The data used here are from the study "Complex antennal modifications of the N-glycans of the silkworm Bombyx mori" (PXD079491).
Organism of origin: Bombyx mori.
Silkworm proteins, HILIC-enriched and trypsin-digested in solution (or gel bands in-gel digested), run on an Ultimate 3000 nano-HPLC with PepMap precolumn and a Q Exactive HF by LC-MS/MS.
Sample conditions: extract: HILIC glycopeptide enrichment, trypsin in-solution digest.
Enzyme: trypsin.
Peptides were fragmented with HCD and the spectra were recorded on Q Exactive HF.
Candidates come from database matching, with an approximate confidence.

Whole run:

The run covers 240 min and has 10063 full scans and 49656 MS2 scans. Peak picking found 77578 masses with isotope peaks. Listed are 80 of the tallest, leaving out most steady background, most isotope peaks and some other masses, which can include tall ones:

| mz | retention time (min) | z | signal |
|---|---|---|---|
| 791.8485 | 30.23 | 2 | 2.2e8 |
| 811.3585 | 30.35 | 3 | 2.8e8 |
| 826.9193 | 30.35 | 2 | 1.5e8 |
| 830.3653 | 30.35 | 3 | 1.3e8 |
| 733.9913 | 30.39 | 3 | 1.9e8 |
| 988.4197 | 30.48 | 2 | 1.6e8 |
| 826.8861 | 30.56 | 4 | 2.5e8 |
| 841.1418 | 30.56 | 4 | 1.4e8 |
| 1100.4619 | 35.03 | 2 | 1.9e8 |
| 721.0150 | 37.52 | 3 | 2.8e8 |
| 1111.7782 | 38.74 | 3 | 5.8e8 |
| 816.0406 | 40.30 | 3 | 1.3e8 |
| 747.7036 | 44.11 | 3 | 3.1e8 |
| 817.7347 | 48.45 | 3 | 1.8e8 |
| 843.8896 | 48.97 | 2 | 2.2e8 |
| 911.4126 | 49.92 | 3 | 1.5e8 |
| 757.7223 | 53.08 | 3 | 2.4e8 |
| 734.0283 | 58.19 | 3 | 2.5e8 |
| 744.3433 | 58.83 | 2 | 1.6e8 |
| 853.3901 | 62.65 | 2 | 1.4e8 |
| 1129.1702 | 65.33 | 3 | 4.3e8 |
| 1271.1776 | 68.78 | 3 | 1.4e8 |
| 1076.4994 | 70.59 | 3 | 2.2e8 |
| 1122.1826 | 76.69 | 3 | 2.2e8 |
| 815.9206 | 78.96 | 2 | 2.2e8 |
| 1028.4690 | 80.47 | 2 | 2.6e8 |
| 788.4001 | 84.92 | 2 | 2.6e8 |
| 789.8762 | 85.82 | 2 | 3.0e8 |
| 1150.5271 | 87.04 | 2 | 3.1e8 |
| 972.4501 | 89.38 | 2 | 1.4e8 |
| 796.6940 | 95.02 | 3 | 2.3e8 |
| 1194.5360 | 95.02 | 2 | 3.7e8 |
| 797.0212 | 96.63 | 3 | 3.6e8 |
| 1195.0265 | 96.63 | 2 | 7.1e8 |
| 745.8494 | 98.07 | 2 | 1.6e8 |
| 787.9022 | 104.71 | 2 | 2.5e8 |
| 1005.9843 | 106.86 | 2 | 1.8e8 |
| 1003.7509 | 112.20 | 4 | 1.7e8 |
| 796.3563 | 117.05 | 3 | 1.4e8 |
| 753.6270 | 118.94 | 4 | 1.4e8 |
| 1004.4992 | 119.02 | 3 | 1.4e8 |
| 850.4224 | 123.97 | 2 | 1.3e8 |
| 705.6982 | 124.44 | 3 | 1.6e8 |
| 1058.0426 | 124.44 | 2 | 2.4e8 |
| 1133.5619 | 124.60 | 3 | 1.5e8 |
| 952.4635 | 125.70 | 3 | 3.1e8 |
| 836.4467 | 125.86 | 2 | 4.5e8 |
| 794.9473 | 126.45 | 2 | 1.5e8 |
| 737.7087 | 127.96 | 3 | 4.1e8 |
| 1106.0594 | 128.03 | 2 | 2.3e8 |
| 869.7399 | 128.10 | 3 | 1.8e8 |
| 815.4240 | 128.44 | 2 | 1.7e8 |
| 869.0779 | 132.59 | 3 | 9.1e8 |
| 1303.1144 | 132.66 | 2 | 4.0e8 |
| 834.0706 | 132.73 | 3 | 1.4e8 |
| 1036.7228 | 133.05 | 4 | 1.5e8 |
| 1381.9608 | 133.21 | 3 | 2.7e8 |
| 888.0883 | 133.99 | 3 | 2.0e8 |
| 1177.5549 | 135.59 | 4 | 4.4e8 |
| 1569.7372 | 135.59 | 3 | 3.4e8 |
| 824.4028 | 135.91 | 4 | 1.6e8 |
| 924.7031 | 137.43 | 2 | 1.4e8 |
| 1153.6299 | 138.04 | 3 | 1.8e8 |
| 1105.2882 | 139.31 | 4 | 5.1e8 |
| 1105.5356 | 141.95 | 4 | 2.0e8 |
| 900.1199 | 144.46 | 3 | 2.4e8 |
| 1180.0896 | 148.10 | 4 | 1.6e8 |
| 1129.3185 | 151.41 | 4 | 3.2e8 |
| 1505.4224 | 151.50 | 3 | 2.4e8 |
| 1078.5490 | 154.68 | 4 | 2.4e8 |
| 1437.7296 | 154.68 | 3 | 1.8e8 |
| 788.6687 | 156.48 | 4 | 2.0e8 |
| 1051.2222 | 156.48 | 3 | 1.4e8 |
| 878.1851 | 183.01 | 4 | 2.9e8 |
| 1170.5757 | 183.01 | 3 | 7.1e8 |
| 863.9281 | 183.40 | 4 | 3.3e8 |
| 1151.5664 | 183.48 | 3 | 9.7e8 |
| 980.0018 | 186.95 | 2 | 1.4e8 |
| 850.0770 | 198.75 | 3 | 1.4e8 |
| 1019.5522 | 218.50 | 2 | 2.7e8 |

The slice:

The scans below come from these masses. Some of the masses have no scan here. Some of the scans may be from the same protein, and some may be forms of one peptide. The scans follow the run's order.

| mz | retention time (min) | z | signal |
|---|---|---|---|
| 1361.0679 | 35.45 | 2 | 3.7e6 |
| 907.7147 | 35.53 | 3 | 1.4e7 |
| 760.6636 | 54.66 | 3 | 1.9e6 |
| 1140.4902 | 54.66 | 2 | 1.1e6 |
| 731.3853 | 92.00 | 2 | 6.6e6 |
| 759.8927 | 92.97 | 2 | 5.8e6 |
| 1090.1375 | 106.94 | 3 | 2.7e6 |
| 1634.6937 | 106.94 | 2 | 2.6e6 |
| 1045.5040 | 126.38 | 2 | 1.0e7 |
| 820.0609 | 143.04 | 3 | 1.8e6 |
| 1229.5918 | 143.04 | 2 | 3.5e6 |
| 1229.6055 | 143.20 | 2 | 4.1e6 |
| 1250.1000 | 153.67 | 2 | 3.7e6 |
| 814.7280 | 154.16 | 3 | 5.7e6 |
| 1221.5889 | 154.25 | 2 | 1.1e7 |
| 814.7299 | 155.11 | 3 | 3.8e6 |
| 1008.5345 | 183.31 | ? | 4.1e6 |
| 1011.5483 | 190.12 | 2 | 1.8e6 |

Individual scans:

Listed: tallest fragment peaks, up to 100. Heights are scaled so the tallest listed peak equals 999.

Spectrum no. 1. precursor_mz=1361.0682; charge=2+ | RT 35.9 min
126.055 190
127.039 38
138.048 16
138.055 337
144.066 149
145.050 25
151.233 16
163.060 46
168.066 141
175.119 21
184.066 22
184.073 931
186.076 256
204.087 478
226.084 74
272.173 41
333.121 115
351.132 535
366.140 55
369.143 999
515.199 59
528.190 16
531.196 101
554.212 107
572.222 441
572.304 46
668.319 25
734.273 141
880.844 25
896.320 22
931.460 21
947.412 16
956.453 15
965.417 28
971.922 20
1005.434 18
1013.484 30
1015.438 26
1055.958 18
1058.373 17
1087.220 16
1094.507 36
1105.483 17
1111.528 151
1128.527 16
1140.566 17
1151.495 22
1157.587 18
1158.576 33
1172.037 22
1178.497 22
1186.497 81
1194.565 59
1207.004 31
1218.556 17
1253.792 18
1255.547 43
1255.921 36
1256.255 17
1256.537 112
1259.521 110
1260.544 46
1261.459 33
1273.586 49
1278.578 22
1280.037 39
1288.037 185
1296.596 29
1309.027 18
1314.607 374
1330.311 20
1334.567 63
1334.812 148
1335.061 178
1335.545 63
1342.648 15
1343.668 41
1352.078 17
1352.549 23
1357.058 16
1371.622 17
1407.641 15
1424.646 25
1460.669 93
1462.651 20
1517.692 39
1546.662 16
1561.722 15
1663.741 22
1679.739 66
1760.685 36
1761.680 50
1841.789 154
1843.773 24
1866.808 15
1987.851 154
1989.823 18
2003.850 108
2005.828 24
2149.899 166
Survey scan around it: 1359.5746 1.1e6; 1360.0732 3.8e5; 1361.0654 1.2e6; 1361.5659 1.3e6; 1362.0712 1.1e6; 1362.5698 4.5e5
Interpretation: ESDGPSESGDNTSESTQGPASEPAQEK, 60%
Fragment ions:
572.304,y5
956.453,y9
1013.484,y10
1058.373,b11-NH3
1186.497,y24-H2O^2+
1288.037,y26-NH3^2+
1352.078,parent-H2O^2+
1352.549,parent-NH3^2+

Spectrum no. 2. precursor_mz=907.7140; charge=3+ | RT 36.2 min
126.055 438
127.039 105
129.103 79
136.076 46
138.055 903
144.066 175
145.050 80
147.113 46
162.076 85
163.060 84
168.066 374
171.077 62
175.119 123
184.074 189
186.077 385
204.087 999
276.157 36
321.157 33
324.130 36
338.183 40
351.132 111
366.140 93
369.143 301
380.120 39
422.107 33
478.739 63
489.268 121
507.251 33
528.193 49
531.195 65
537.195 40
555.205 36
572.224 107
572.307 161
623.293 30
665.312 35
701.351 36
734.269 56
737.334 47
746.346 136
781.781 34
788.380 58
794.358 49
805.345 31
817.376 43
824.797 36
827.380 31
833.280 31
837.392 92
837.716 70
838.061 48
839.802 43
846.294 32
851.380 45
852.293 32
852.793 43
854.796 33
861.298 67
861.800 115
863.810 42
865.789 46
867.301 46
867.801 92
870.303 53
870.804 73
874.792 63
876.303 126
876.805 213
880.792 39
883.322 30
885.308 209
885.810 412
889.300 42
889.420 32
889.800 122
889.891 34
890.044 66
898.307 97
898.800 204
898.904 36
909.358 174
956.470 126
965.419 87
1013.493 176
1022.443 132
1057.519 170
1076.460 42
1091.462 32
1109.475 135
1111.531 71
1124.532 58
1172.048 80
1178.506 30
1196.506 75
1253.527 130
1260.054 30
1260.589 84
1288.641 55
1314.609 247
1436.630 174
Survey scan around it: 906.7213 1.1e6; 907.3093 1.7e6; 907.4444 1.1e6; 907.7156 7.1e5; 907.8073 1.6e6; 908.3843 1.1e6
Interpretation: ESDGPSESGDNTSESTQGPASEPAQEK, 90%
Fragment ions:
129.103,y1-H2O
147.113,y1
276.157,y2
478.739,y9^2+
507.251,y10^2+
555.205,b6-H2O
572.307,y5
665.312,y13^2+
701.351,y6
788.380,y7
956.470,y9
1013.493,y10
1109.475,y22-H2O^2+
1124.532,y11-NH3

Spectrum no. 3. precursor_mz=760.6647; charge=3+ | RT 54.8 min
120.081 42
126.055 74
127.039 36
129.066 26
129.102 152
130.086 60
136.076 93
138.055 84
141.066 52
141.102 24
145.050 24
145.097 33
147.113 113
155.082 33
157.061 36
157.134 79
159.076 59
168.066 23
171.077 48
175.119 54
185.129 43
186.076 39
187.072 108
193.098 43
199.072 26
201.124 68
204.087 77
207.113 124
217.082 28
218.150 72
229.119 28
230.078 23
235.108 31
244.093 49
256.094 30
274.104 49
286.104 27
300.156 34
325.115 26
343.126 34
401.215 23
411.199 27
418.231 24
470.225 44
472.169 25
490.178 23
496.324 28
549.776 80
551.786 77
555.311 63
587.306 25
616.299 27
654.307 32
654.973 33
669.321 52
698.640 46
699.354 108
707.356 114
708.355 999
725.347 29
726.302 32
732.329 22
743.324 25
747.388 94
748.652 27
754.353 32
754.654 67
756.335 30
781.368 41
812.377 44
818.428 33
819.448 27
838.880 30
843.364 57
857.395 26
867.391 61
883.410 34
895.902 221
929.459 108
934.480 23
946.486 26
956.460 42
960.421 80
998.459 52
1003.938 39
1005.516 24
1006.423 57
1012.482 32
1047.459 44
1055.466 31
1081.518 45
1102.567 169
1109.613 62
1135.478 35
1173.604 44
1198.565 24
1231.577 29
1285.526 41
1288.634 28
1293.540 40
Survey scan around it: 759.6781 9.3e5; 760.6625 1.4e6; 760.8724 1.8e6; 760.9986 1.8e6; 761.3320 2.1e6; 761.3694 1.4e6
Interpretation: ADSSEGGDGSEDAPADDAHHLVK, 99%
Fragment ions:
129.102,y1-H2O
130.086,y1-NH3
147.113,y1
159.076,a2
187.072,b2
230.078,internal-GGD
244.093,internal-EGG
256.094,b3-H2O
274.104,b3
343.126,b4-H2O
472.169,b5-H2O
490.178,b5
496.324,y4
551.786,y10^2+
587.306,y11^2+
698.640,y21^3+
754.654,parent-H2O^3+
781.368,y15^2+
819.448,y7
838.880,y16^2+
867.391,y17^2+
895.902,y18^2+
934.480,y8
960.421,y19^2+
1003.938,y20^2+
1005.516,y9
1047.459,y21^2+
1102.567,y10
1173.604,y11
1288.634,y12
Probable co-eluting peptide: SFNDGDASADYQTK/2 at m/z 759.83, with b2 235.108, y5 654.307, y6 725.347, y7 812.377, y10 1055.466

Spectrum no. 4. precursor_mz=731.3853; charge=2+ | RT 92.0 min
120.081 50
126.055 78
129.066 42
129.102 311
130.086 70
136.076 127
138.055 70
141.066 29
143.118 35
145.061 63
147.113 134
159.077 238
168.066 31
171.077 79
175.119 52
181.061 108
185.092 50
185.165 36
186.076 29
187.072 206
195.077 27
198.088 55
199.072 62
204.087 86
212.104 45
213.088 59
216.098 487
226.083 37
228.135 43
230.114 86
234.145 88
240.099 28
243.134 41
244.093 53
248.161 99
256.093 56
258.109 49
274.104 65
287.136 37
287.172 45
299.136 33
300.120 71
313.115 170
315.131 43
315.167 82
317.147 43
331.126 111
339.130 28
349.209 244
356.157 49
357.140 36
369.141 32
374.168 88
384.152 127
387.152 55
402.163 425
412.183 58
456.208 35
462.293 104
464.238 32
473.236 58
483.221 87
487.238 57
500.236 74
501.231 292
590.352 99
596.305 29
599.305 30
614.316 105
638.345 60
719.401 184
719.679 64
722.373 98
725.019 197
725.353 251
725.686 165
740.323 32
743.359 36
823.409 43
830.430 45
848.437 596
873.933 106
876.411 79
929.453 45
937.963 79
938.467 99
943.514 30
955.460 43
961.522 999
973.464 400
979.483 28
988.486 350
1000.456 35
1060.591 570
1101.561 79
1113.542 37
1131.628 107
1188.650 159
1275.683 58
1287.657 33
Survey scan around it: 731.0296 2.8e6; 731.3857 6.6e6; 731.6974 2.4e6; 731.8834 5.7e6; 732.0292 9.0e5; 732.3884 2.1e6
Interpretation: DASGAVIEEQITTK, 99%
Fragment ions:
129.066,internal-GA
129.102,y1-H2O
130.086,y1-NH3
145.061,internal-SG
147.113,y1
159.077,a2
187.072,b2
228.135,internal-GAV
230.114,internal-EQ-CO
240.099,internal-EQ-H2O
243.134,internal-IE
248.161,y2
256.093,b3-H2O
258.109,internal-EQ
274.104,b3
287.136,internal-ASGA
313.115,b4-H2O
315.167,internal-SGAV
331.126,b4
349.209,y3
369.141,internal-EEQ-H2O
374.168,a5
384.152,b5-H2O
387.152,internal-EEQ
402.163,b5
462.293,y4
473.236,a6
483.221,b6-H2O
500.236,internal-IEEQ
501.231,b6
590.352,y5
596.305,b7-H2O
614.316,b7
638.345,y12^2+
719.401,y6
722.373,parent-H2O^2+
725.353,b8-H2O
743.359,b8
830.430,y7-H2O
848.437,y7
943.514,y8-H2O
961.522,y8
1000.456,b10
1060.591,y9
1113.542,b11
1131.628,y10
1188.650,y11
1275.683,y12
Probable co-eluting peptide: SQTQTEQTSVKPPWETESK/3 at m/z 731.03, with b2 216.098, y2 234.145, b3 317.147, y4 464.238, y7 876.411, y8 973.464, y9 1101.561, y11 1287.657

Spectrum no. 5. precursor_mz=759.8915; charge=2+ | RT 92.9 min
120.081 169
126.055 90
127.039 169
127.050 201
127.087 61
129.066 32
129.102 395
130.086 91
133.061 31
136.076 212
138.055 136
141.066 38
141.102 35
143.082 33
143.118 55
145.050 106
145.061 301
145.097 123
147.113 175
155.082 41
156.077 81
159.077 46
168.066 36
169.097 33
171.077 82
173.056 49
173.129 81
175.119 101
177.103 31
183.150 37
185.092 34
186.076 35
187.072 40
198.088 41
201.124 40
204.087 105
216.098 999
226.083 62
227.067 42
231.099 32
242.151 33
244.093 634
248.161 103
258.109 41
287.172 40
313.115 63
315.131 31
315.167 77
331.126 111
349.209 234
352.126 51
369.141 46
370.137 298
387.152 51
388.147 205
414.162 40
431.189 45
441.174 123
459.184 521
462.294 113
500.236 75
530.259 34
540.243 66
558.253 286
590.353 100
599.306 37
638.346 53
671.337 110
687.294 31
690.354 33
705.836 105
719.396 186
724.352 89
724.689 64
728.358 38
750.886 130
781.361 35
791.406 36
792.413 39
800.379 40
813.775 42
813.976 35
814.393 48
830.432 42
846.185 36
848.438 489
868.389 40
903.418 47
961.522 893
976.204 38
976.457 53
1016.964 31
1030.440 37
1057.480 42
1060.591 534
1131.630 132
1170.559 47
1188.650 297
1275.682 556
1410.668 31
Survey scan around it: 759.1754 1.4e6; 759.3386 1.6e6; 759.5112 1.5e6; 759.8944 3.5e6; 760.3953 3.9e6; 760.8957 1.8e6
Against scan 4, this peptide measures about 57.01 Da heavier. Shared peaks include that scan's y6, y7, y8, y9, y10, y11, y12 and y12^2+. Moved by the same mass: that scan's b3 to 331.126, b4 to 388.147, b5 to 459.184, b6 to 558.253, b7 to 671.337.
Interpretation: (+57.02)-DASGAVIEEQITTK, 50%; alternatively D(+57.02)ASGAVIEEQITTK, 30%
The peaks do not settle the modification site.
Fragment ions, assuming the first:
129.066,internal-GA
129.102,y1-H2O
130.086,y1-NH3
141.066,internal-AS-H2O
145.061,a1
147.113,y1
159.077,internal-AS
173.056,b1
216.098,a2
226.083,b2-H2O
242.151,internal-QI
244.093,b2
248.161,y2
258.109,internal-EQ
313.115,b3-H2O
315.167,internal-SGAV
331.126,b3
349.209,y3
369.141,internal-EEQ-H2O
370.137,b4-H2O
387.152,internal-EEQ
388.147,b4
431.189,a5
441.174,b5-H2O
459.184,b5
462.294,y4
500.236,internal-IEEQ
530.259,a6
540.243,b6-H2O
558.253,b6
590.353,y5
638.346,y12^2+
671.337,b7
719.396,y6
750.886,parent-H2O^2+
800.379,b8
830.432,y7-H2O
848.438,y7
961.522,y8
1057.480,b10
1060.591,y9
1131.630,y10
1170.559,b11
1188.650,y11
1275.682,y12

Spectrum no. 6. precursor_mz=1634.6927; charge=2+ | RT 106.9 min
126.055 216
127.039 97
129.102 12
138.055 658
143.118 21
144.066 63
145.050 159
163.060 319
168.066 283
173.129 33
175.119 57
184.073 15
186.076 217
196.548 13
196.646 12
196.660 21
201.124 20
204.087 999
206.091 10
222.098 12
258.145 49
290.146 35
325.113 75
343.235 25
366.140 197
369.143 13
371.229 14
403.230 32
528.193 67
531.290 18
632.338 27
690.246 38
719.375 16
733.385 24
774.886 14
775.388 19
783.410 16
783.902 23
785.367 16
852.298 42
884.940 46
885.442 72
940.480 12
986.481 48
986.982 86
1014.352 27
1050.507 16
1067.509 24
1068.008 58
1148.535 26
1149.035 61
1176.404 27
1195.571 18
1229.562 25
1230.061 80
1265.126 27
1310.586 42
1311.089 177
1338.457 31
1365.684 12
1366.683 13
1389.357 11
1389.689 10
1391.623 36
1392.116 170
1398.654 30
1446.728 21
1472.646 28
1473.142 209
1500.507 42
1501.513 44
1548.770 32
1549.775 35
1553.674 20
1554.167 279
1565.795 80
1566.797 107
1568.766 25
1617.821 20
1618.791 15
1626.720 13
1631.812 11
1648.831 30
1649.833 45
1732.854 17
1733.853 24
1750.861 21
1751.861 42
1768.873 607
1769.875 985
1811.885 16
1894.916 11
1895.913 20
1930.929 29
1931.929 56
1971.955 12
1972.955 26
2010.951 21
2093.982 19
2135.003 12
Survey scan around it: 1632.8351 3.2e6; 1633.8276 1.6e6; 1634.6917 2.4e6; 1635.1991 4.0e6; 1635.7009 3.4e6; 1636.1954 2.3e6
Interpretation: SIGISNFN(+1702.58)TTQIDR, 90%
Fragment ions:
138.055,ox HexNAc fragment
144.066,ox HexNAc fragment
168.066,ox HexNAc-2H2O
173.129,a2
175.119,y1
186.076,ox HexNAc-H2O
201.124,b2
204.087,ox HexNAc
258.145,b3
290.146,y2
343.235,a4
366.140,ox HexHexNAc
371.229,b4
403.230,y3
528.193,ox Hex2HexNAc
531.290,y4
632.338,y5
719.375,b7
733.385,y6
884.940,Y1^2+
885.442,Y1^2+ isotope
986.481,Y2^2+
986.982,Y2^2+ isotope
1067.509,Y3^2+
1068.008,Y3^2+ isotope
1148.535,Y4^2+
1149.035,Y4^2+ isotope
1195.571,y10
1229.562,Y5^2+
1365.684,y12
1366.683,y12 isotope
1565.795,Y0
1566.797,Y0 isotope
1768.873,Y1
1769.875,Y1 isotope
1971.955,Y2
1972.955,Y2 isotope

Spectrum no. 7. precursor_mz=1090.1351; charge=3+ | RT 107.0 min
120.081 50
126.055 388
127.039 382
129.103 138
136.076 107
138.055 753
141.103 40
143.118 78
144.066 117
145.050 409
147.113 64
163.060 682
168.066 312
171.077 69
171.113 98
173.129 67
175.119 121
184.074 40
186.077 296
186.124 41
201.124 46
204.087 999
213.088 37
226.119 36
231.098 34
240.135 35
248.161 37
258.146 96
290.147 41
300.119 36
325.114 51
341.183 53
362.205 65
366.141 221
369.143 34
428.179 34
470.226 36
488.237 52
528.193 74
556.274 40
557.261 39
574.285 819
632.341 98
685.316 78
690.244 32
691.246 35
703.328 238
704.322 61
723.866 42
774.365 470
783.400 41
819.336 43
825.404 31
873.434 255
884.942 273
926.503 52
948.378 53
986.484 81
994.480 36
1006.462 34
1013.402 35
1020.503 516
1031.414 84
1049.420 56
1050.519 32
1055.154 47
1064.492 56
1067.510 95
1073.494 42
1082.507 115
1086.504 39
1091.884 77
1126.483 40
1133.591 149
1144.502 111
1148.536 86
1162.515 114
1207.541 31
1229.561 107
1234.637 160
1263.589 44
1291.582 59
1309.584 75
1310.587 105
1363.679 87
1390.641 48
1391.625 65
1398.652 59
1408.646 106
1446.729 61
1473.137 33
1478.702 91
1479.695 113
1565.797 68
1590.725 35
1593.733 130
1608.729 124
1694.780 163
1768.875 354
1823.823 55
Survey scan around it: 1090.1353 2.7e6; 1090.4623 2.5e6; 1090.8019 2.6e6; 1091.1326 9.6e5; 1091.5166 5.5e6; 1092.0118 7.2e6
Interpretation: SIGISNFN(+1702.58)TTQIDR, 90%
Fragment ions:
120.081,imm F
138.055,ox HexNAc fragment
144.066,ox HexNAc fragment
168.066,ox HexNAc-2H2O
173.129,a2
175.119,y1
186.077,ox HexNAc-H2O
201.124,b2
204.087,ox HexNAc
240.135,b3-H2O
258.146,b3
290.147,y2
366.141,ox HexHexNAc
528.193,ox Hex2HexNAc
632.341,y5
783.400,Y0^2+
884.942,Y1^2+
986.484,Y2^2+
1067.510,Y3^2+
1148.536,Y4^2+
1229.561,Y5^2+
1565.797,Y0
1768.875,Y1

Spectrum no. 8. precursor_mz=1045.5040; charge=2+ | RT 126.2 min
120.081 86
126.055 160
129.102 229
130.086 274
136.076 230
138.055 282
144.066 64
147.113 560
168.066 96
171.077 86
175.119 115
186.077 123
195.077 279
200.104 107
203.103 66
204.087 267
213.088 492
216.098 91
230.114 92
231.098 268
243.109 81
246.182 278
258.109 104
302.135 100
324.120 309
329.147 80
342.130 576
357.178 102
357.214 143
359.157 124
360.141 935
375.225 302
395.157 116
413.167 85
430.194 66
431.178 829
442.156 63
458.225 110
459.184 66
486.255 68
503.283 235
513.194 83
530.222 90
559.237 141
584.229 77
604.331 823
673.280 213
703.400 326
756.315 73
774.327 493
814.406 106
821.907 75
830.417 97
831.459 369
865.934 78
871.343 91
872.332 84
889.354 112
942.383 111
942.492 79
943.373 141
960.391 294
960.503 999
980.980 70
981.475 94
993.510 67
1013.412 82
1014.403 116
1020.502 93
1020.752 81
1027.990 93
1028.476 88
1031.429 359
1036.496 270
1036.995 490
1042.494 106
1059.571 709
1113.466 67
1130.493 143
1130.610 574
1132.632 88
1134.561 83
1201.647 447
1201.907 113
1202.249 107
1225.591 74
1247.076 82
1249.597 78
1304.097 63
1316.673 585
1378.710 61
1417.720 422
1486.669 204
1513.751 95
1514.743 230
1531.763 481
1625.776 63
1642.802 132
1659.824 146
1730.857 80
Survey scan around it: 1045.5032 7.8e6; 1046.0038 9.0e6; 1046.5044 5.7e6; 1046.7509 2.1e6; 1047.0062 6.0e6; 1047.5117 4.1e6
Interpretation: (+42.01)-STEAQNTDAAVEQVTQEVK, 99%
Fragment ions:
129.102,y1-H2O
130.086,y1-NH3
147.113,y1
200.104,internal-AQ
203.103,a2
213.088,b2-H2O
216.098,internal-NT
230.114,internal-TQ
231.098,b2
243.109,internal-QN
246.182,y2
258.109,internal-EQ
302.135,internal-TEA
329.147,internal-EAQ
342.130,b3-H2O
357.178,internal-VEQ
357.214,y3-H2O
359.157,internal-TQE
360.141,b3
375.225,y3
413.167,b4-H2O
430.194,internal-TEAQ
431.178,b4
458.225,internal-EQVT
459.184,internal-QNTD
486.255,y4-NH3
503.283,y4
559.237,b5
604.331,y5
673.280,b6
703.400,y6
756.315,b7-H2O
774.327,b7
821.907,y15-NH3^2+
830.417,y15^2+
831.459,y7
865.934,y16^2+
871.343,b8-H2O
872.332,b8-NH3
889.354,b8
942.383,b9-H2O
942.492,y8-H2O
943.373,b9-NH3
960.391,b9
960.503,y8
980.980,y18^2+
981.475,y18^2+ isotope
1013.412,b10-H2O
1014.403,b10-NH3
1031.429,b10
1036.496,parent-H2O^2+
1036.995,parent-NH3^2+
1059.571,y9
1113.466,b11-NH3
1130.493,b11
1130.610,y10
1201.647,y11
1316.673,y12
1417.720,y13
1486.669,b14
1513.751,y14-H2O
1514.743,y14-NH3
1531.763,y14
1642.802,y15-NH3
1659.824,y15
1730.857,y16

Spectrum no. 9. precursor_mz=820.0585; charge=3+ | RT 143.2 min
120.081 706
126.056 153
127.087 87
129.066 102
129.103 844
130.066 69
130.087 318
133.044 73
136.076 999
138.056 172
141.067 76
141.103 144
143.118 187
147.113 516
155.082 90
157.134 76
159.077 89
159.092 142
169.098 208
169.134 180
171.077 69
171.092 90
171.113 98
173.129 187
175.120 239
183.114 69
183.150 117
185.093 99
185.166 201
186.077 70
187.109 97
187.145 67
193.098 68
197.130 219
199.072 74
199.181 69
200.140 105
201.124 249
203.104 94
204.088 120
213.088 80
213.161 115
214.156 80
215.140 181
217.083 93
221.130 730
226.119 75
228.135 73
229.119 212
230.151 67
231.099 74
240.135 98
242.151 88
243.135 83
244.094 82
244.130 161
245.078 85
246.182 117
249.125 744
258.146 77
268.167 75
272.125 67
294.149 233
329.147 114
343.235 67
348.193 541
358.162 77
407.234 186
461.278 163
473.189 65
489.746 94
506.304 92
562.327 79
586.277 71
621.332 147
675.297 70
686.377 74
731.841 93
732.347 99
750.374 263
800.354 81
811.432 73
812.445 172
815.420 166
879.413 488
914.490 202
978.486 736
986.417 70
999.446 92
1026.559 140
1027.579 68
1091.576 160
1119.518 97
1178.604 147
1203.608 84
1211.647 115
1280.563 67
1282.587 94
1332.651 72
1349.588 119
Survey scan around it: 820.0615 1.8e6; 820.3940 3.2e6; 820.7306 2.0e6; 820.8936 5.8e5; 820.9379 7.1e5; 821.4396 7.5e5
Interpretation: TFVITTDSDGNESIVEEDVLM(+15.99)K, 99%
Fragment ions:
120.081,imm F
129.103,y1-H2O
130.087,y1-NH3
147.113,y1
221.130,a2
230.151,y2-CH4SO
249.125,b2
294.149,y2
343.235,y3-CH4SO
348.193,b3
358.162,internal-VEE
407.234,y3
461.278,b4
473.189,internal-VEED
489.746,y8^2+
506.304,y4
562.327,b5
621.332,y5
686.377,y6-CH4SO
750.374,y6
815.420,y7-CH4SO
879.413,y7
914.490,y8-CH4SO
978.486,y8
999.446,y18^2+
1027.579,y9-CH4SO
1091.576,y9
1178.604,y10
1280.563,b12
1349.588,b13-H2O

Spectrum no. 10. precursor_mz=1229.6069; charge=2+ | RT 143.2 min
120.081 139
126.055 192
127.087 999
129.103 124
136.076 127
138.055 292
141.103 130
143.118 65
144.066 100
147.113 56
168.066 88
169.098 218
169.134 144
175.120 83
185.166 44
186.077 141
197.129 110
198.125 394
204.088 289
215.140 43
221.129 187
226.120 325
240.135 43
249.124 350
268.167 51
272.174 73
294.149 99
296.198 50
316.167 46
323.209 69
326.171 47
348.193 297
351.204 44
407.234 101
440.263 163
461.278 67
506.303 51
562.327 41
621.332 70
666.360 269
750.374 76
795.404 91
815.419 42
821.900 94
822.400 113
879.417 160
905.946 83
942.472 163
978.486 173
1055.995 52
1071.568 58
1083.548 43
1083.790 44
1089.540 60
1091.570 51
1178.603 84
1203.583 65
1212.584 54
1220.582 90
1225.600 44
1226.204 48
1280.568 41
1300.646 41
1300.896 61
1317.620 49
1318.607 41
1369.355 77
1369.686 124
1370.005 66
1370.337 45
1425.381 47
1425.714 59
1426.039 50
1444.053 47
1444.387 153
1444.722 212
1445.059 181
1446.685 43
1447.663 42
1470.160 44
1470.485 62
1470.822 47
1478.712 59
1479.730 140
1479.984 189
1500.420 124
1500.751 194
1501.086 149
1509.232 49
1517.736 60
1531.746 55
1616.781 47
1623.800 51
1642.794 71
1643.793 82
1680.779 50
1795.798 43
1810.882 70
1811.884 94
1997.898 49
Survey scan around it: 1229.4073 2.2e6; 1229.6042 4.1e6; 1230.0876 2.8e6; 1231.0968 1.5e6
Same neutral mass as scan 9, in a different charge state and at about the same time. The peaks in common include that scan's y3, y4, y5, y6, y7, y8, y9 and y10.
Interpretation: TFVITTDSDGNESIVEEDVLM(+15.99)K, 99%
Fragment ions:
120.081,imm F
129.103,y1-H2O
147.113,y1
221.129,a2
249.124,b2
294.149,y2
348.193,b3
407.234,y3
461.278,b4
506.303,y4
562.327,b5
621.332,y5
750.374,y6
815.419,y7-CH4SO
879.417,y7
978.486,y8
1055.995,y19^2+
1091.570,y9
1178.603,y10
1220.582,parent-H2O^2+
1280.568,b12
1478.712,y13
1616.781,y15-CH4SO
1680.779,y15
1795.798,y16
1997.898,y18

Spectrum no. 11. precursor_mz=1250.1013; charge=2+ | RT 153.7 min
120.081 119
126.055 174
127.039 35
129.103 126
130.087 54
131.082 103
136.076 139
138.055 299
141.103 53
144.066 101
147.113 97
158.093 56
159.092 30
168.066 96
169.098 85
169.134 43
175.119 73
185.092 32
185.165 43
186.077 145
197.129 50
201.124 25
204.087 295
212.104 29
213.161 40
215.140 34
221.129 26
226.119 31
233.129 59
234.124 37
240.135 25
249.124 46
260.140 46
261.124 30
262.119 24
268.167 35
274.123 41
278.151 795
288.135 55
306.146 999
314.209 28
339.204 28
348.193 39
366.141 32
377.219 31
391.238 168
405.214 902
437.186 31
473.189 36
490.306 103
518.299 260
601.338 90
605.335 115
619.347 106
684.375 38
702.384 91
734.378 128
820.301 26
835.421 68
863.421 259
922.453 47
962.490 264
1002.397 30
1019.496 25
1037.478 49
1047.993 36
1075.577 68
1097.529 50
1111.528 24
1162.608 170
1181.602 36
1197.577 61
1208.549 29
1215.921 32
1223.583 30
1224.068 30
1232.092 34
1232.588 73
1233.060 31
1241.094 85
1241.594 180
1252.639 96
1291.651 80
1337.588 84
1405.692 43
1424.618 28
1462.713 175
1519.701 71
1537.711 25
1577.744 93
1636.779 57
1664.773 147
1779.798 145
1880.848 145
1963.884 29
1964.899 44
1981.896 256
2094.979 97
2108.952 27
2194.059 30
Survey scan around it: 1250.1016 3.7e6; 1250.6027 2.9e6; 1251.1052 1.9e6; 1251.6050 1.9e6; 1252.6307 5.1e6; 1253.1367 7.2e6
Interpretation: (+57.02)-TFVITTDSDGNESIVEEDVLMK, 40%
Fragment ions:
120.081,imm F
129.103,y1-H2O
130.087,y1-NH3
131.082,a1
147.113,y1
185.165,internal-VI-CO
197.129,internal-IT-H2O
201.124,internal-SI
213.161,internal-VI
215.140,internal-IT
261.124,y2-NH3
278.151,y2
288.135,b2-H2O
306.146,b2
314.209,internal-VIT
377.219,a3
391.238,y3
405.214,b3
473.189,internal-VEED
490.306,y4
518.299,b4
601.338,b5-H2O
605.335,y5
619.347,b5
702.384,b6-H2O
734.378,y6
835.421,b7
863.421,y7
922.453,b8
962.490,y8
1037.478,b9
1047.993,y19^2+
1075.577,y9
1097.529,y20^2+
1162.608,y10
1208.549,b11
1241.094,parent-H2O^2+
1241.594,parent-NH3^2+
1291.651,y11
1337.588,b12
1405.692,y12
1424.618,b13
1462.713,y13
1519.701,b14-H2O
1537.711,b14
1577.744,y14
1636.779,b15
1664.773,y15
1779.798,y16
1880.848,y17
1963.884,y18-H2O
1964.899,y18-H2O isotope
1981.896,y18
2094.979,y19
2108.952,b19
2194.059,y20

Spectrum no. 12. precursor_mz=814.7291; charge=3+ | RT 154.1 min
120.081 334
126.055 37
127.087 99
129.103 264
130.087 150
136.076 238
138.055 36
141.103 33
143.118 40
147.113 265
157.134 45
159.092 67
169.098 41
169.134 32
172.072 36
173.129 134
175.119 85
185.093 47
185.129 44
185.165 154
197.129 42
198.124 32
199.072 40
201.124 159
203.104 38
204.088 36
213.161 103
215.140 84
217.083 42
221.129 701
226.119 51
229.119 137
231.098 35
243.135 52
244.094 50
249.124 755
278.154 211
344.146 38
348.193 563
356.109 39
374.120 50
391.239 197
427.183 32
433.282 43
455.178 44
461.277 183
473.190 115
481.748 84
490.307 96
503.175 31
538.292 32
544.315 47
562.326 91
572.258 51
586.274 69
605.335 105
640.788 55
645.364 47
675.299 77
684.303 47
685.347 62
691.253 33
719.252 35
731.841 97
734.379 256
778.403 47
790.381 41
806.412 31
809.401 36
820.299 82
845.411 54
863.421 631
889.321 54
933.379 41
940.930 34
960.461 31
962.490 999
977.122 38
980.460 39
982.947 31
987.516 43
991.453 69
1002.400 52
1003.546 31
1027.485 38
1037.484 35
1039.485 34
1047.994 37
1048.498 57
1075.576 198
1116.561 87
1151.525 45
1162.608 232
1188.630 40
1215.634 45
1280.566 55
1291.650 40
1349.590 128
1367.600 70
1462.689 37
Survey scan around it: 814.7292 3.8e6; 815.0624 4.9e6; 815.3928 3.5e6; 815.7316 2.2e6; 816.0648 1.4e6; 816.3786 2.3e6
Relative to scan 9, this peptide measures about 15.99 Da lighter. The peaks in common include that scan's b2, b3, b4, b5, b12 and y1. Shifted by that mass: scan 9's y2 to 278.154, y3 to 391.239, y4 to 490.307, y5 to 605.335, y6 to 734.379.
Interpretation: TFVITTDSDGNESIVEEDVLMK, 99%
Fragment ions:
120.081,imm F
129.103,y1-H2O
130.087,y1-NH3
147.113,y1
172.072,internal-GN
173.129,internal-SI-CO
185.093,internal-TT-H2O
185.165,internal-VI-CO
197.129,internal-IT-H2O
199.072,internal-TD-H2O
201.124,internal-SI
203.104,internal-TT
213.161,internal-VI
215.140,internal-IT
217.083,internal-TD
221.129,a2
229.119,internal-VE
244.094,internal-NE
249.124,b2
278.154,y2
344.146,internal-EDV
348.193,b3
356.109,internal-EED-H2O
374.120,internal-EED
391.239,y3
433.282,a4
461.277,b4
473.190,internal-VEED
481.748,y8^2+
490.307,y4
538.292,y9^2+
544.315,b5-H2O
562.326,b5
605.335,y5
645.364,b6-H2O
734.379,y6
778.403,b7
845.411,y7-H2O
863.421,y7
940.930,y17^2+
962.490,y8
980.460,b9
982.947,y18-NH3^2+
991.453,y18^2+
1037.484,b10
1039.485,y19-NH3^2+
1047.994,y19^2+
1048.498,y19^2+ isotope
1075.576,y9
1151.525,b11
1162.608,y10
1280.566,b12
1291.650,y11
1349.590,b13-H2O
1367.600,b13

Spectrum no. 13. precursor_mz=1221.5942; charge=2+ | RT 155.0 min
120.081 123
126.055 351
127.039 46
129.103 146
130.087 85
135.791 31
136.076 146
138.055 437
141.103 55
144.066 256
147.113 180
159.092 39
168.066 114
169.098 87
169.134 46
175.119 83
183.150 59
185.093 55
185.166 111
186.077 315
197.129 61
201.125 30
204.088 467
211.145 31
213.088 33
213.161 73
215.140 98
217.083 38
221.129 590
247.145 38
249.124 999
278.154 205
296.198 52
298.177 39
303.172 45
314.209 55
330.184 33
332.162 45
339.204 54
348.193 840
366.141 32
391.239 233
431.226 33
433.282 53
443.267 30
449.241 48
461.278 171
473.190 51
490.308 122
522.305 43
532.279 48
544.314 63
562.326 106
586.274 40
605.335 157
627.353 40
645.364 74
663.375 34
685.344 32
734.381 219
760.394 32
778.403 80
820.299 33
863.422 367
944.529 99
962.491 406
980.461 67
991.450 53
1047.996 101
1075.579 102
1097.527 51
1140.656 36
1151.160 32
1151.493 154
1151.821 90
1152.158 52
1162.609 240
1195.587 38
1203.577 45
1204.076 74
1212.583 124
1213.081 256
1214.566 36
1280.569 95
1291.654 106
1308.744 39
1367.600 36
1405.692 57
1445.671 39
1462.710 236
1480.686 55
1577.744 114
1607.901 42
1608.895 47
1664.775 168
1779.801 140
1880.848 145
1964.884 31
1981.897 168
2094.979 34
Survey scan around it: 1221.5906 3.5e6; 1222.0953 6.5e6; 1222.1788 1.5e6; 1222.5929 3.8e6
The same neutral mass as scan 12, in a different charge state. Shared peaks include scan 12's y6, y7, y8, y9, y10, y11, y18^2+ and y19^2+.
Interpretation: TFVITTDSDGNESIVEEDVLMK, 99%
Fragment ions:
120.081,imm F
129.103,y1-H2O
130.087,y1-NH3
147.113,y1
185.166,internal-VI-CO
197.129,internal-IT-H2O
201.125,internal-SI
213.161,internal-VI
215.140,internal-IT
217.083,internal-TD
221.129,a2
247.145,internal-FV
249.124,b2
278.154,y2
296.198,internal-VIT-H2O
314.209,internal-VIT
330.184,b3-H2O
348.193,b3
391.239,y3
433.282,a4
443.267,b4-H2O
461.278,b4
473.190,internal-VEED
490.308,y4
544.314,b5-H2O
562.326,b5
605.335,y5
645.364,b6-H2O
663.375,b6
734.381,y6
760.394,b7-H2O
778.403,b7
863.422,y7
962.491,y8
980.461,b9
991.450,y18^2+
1047.996,y19^2+
1075.579,y9
1097.527,y20^2+
1162.609,y10
1212.583,parent-H2O^2+
1213.081,parent-NH3^2+
1280.569,b12
1291.654,y11
1367.600,b13
1405.692,y12
1462.710,y13
1480.686,b14
1577.744,y14
1664.775,y15
1779.801,y16
1880.848,y17
1964.884,y18-NH3
1981.897,y18
2094.979,y19

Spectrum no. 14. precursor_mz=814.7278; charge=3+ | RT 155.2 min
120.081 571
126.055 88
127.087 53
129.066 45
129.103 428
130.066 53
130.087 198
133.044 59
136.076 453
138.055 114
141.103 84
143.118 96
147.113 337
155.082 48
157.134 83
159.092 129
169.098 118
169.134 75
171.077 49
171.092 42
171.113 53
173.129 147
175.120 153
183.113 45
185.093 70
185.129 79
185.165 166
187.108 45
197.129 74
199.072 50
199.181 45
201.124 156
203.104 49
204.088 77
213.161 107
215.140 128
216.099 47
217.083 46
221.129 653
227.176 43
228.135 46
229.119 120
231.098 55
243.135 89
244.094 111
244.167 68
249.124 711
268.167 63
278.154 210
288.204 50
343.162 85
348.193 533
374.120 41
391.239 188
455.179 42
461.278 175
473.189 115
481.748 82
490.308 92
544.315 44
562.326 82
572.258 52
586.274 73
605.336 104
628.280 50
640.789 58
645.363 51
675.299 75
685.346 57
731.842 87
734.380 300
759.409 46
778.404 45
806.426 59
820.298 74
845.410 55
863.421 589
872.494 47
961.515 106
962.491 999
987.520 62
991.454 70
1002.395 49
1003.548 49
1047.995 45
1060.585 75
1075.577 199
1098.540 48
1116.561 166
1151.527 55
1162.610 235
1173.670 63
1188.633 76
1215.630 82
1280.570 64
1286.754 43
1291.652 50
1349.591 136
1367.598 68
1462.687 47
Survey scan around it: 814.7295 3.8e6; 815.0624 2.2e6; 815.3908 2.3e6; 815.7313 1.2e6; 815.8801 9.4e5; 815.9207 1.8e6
Same precursor as scan 12. Recurring here: that scan's y7, y8, y8^2+, y9, y10, y11, y18^2+ and y19^2+.
Interpretation: TFVITTDSDGNESIVEEDVLMK, 99%
Fragment ions:
120.081,imm F
129.103,y1-H2O
130.087,y1-NH3
147.113,y1
173.129,internal-SI-CO
183.113,internal-SI-H2O
185.093,internal-TT-H2O
185.165,internal-VI-CO
197.129,internal-IT-H2O
199.072,internal-TD-H2O
201.124,internal-SI
203.104,internal-TT
213.161,internal-VI
215.140,internal-IT
217.083,internal-TD
221.129,a2
229.119,internal-VE
249.124,b2
278.154,y2
348.193,b3
374.120,internal-EED
391.239,y3
461.278,b4
473.189,internal-VEED
481.748,y8^2+
490.308,y4
544.315,b5-H2O
562.326,b5
605.336,y5
645.363,b6-H2O
734.380,y6
778.404,b7
845.410,y7-H2O
863.421,y7
962.491,y8
991.454,y18^2+
1047.995,y19^2+
1075.577,y9
1151.527,b11
1162.610,y10
1280.570,b12
1291.652,y11
1349.591,b13-H2O
1367.598,b13
Probable co-eluting peptide: NEVLLVNIGSLSTGGR/2 at m/z 814.96, with y1 175.120, b2 244.094, b3 343.162, y10 961.515, y11 1060.585, y12 1173.670, y13 1286.754

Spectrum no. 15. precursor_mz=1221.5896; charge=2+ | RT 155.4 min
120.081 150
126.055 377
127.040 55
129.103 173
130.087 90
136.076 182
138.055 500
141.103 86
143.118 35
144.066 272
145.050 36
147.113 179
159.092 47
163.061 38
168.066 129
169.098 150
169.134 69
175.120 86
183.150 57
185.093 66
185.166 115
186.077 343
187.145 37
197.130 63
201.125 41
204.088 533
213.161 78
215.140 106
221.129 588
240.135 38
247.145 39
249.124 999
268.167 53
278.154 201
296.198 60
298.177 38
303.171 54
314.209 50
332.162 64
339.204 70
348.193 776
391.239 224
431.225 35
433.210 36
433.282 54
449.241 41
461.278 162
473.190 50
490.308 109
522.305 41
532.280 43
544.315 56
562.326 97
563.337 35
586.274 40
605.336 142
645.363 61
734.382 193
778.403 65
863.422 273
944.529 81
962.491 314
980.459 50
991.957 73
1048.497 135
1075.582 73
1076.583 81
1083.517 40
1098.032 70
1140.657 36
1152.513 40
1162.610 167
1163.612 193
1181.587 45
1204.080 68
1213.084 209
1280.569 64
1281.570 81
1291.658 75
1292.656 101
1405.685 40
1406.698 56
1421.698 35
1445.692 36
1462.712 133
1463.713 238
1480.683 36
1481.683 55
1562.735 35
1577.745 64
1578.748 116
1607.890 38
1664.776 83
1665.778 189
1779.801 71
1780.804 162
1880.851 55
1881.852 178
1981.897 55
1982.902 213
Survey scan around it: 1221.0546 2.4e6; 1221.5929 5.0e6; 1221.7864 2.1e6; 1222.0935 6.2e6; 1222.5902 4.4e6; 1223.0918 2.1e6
The same neutral mass as scan 12, at another charge. Shared peaks include scan 12's y4, y5, y6, y7, y8, y9, y10 and y11.
Interpretation: TFVITTDSDGNESIVEEDVLMK, 99%
Fragment ions:
120.081,imm F
129.103,y1-H2O
130.087,y1-NH3
147.113,y1
185.166,internal-VI-CO
187.145,internal-IT-CO
197.130,internal-IT-H2O
201.125,internal-SI
213.161,internal-VI
215.140,internal-IT
221.129,a2
247.145,internal-FV
249.124,b2
278.154,y2
296.198,internal-VIT-H2O
314.209,internal-VIT
348.193,b3
391.239,y3
433.282,a4
461.278,b4
473.190,internal-VEED
490.308,y4
544.315,b5-H2O
562.326,b5
605.336,y5
645.363,b6-H2O
734.382,y6
778.403,b7
863.422,y7
962.491,y8
980.459,b9
1075.582,y9
1076.583,y9 isotope
1162.610,y10
1163.612,y10 isotope
1213.084,parent-NH3^2+
1280.569,b12
1281.570,b12 isotope
1291.658,y11
1292.656,y11 isotope
1405.685,y12
1406.698,y12 isotope
1445.692,y13-NH3
1462.712,y13
1480.683,b14
1481.683,b14 isotope
1562.735,b15-NH3
1577.745,y14
1578.748,y14 isotope
1664.776,y15
1779.801,y16
1880.851,y17
1981.897,y18

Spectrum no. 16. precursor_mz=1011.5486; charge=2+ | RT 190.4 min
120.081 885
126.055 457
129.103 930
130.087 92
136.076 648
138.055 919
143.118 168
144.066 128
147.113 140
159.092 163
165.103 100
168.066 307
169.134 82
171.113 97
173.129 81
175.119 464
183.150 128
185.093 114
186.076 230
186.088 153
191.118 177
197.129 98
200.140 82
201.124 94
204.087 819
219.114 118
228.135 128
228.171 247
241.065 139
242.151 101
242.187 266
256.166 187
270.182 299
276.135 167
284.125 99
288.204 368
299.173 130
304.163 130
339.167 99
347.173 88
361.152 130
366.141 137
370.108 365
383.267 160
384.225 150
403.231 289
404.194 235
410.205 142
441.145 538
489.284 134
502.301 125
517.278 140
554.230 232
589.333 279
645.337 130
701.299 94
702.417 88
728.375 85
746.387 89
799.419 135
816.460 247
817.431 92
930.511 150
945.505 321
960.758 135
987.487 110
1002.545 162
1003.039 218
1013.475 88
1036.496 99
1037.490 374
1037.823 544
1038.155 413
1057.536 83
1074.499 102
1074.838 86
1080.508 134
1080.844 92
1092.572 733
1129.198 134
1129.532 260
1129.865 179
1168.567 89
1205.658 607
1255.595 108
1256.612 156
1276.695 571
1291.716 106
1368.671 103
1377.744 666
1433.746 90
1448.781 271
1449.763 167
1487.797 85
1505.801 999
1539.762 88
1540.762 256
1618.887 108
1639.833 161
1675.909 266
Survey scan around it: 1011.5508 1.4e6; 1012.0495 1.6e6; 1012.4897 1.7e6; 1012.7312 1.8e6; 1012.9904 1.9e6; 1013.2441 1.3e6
Interpretation: AFQGLGATALFENISVVER, 99%
Fragment ions:
120.081,imm F
175.119,y1
191.118,a2
219.114,b2
228.135,internal-GLG
242.151,internal-LGA
299.173,internal-QGL
304.163,y2
347.173,b3
403.231,y3
404.194,b4
489.284,a5
502.301,y4
517.278,b5
589.333,y5
645.337,b7
702.417,y6
728.375,b8-H2O
746.387,b8
799.419,b9-H2O
816.460,y7
817.431,b9
930.511,b10
945.505,y8
1092.572,y9
1205.658,y10
1276.695,y11
1377.744,y12
1433.746,b14
1448.781,y13
1487.797,y14-H2O
1505.801,y14
1618.887,y15
1675.909,y16

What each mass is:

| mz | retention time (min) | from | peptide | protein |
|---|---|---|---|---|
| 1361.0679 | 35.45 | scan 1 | ESDGPSESGDNTSESTQGPASEPAQEK (uncertain) | Oxidation resistance protein 1 (A0A8R2R4I4), if the peptide is right |
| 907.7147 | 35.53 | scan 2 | ESDGPSESGDNTSESTQGPASEPAQEK | Oxidation resistance protein 1 (A0A8R2R4I4) |
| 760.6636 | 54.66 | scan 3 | ADSSEGGDGSEDAPADDAHHLVK | Oxidation resistance protein 1 (A0A8R2R4I4) |
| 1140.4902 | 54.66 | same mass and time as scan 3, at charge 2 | ADSSEGGDGSEDAPADDAHHLVK | Oxidation resistance protein 1 (A0A8R2R4I4) |
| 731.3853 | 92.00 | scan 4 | DASGAVIEEQITTK | FIBH |
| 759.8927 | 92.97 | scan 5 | (+57.02)-DASGAVIEEQITTK (site uncertain) | FIBH |
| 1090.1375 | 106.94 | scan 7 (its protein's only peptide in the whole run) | SIGISNFN(+1702.58)TTQIDR | NADP-dependent oxidoreductase domain-containing protein (A0A8R2M1B2) (rests on one peptide) |
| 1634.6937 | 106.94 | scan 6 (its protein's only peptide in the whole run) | SIGISNFN(+1702.58)TTQIDR | NADP-dependent oxidoreductase domain-containing protein (A0A8R2M1B2) (rests on one peptide) |
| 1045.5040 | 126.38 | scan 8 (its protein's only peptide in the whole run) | (+42.01)-STEAQNTDAAVEQVTQEVK | Tubulin polymerization-promoting protein homolog (A0A8R1WNF3) (rests on one peptide) |
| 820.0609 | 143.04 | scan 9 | TFVITTDSDGNESIVEEDVLM(+15.99)K | FIBH |
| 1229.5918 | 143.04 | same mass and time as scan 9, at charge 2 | TFVITTDSDGNESIVEEDVLM(+15.99)K | FIBH |
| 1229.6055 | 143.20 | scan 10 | TFVITTDSDGNESIVEEDVLM(+15.99)K | FIBH |
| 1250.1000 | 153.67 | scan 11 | (+57.02)-TFVITTDSDGNESIVEEDVLMK (only a guess) | FIBH, if the peptide is right |
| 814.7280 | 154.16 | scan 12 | TFVITTDSDGNESIVEEDVLMK | FIBH |
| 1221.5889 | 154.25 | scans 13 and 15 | TFVITTDSDGNESIVEEDVLMK | FIBH |
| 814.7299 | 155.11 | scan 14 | TFVITTDSDGNESIVEEDVLMK | FIBH |
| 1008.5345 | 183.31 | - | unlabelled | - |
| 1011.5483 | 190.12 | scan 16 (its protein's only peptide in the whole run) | AFQGLGATALFENISVVER | Pyrroline-5-carboxylate reductase (A0A8R2ALA7) (rests on one peptide) |

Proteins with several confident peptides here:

- Scans 2 and 3: 2 peptides of Oxidation resistance protein 1 (100271726, A0A8R2R4I4). These scans cover residues 308-334 and 555-577 of its 1233 residues. Scan 1 may belong here too.
- Scans 4, 5, 9, 10, 12, 13, 14 and 15: 2 peptides of Fibroin heavy chain (FIBH, P05790). These scans cover residues 49-62 and 83-104 of its 5263 residues. Scan 11 may belong here too.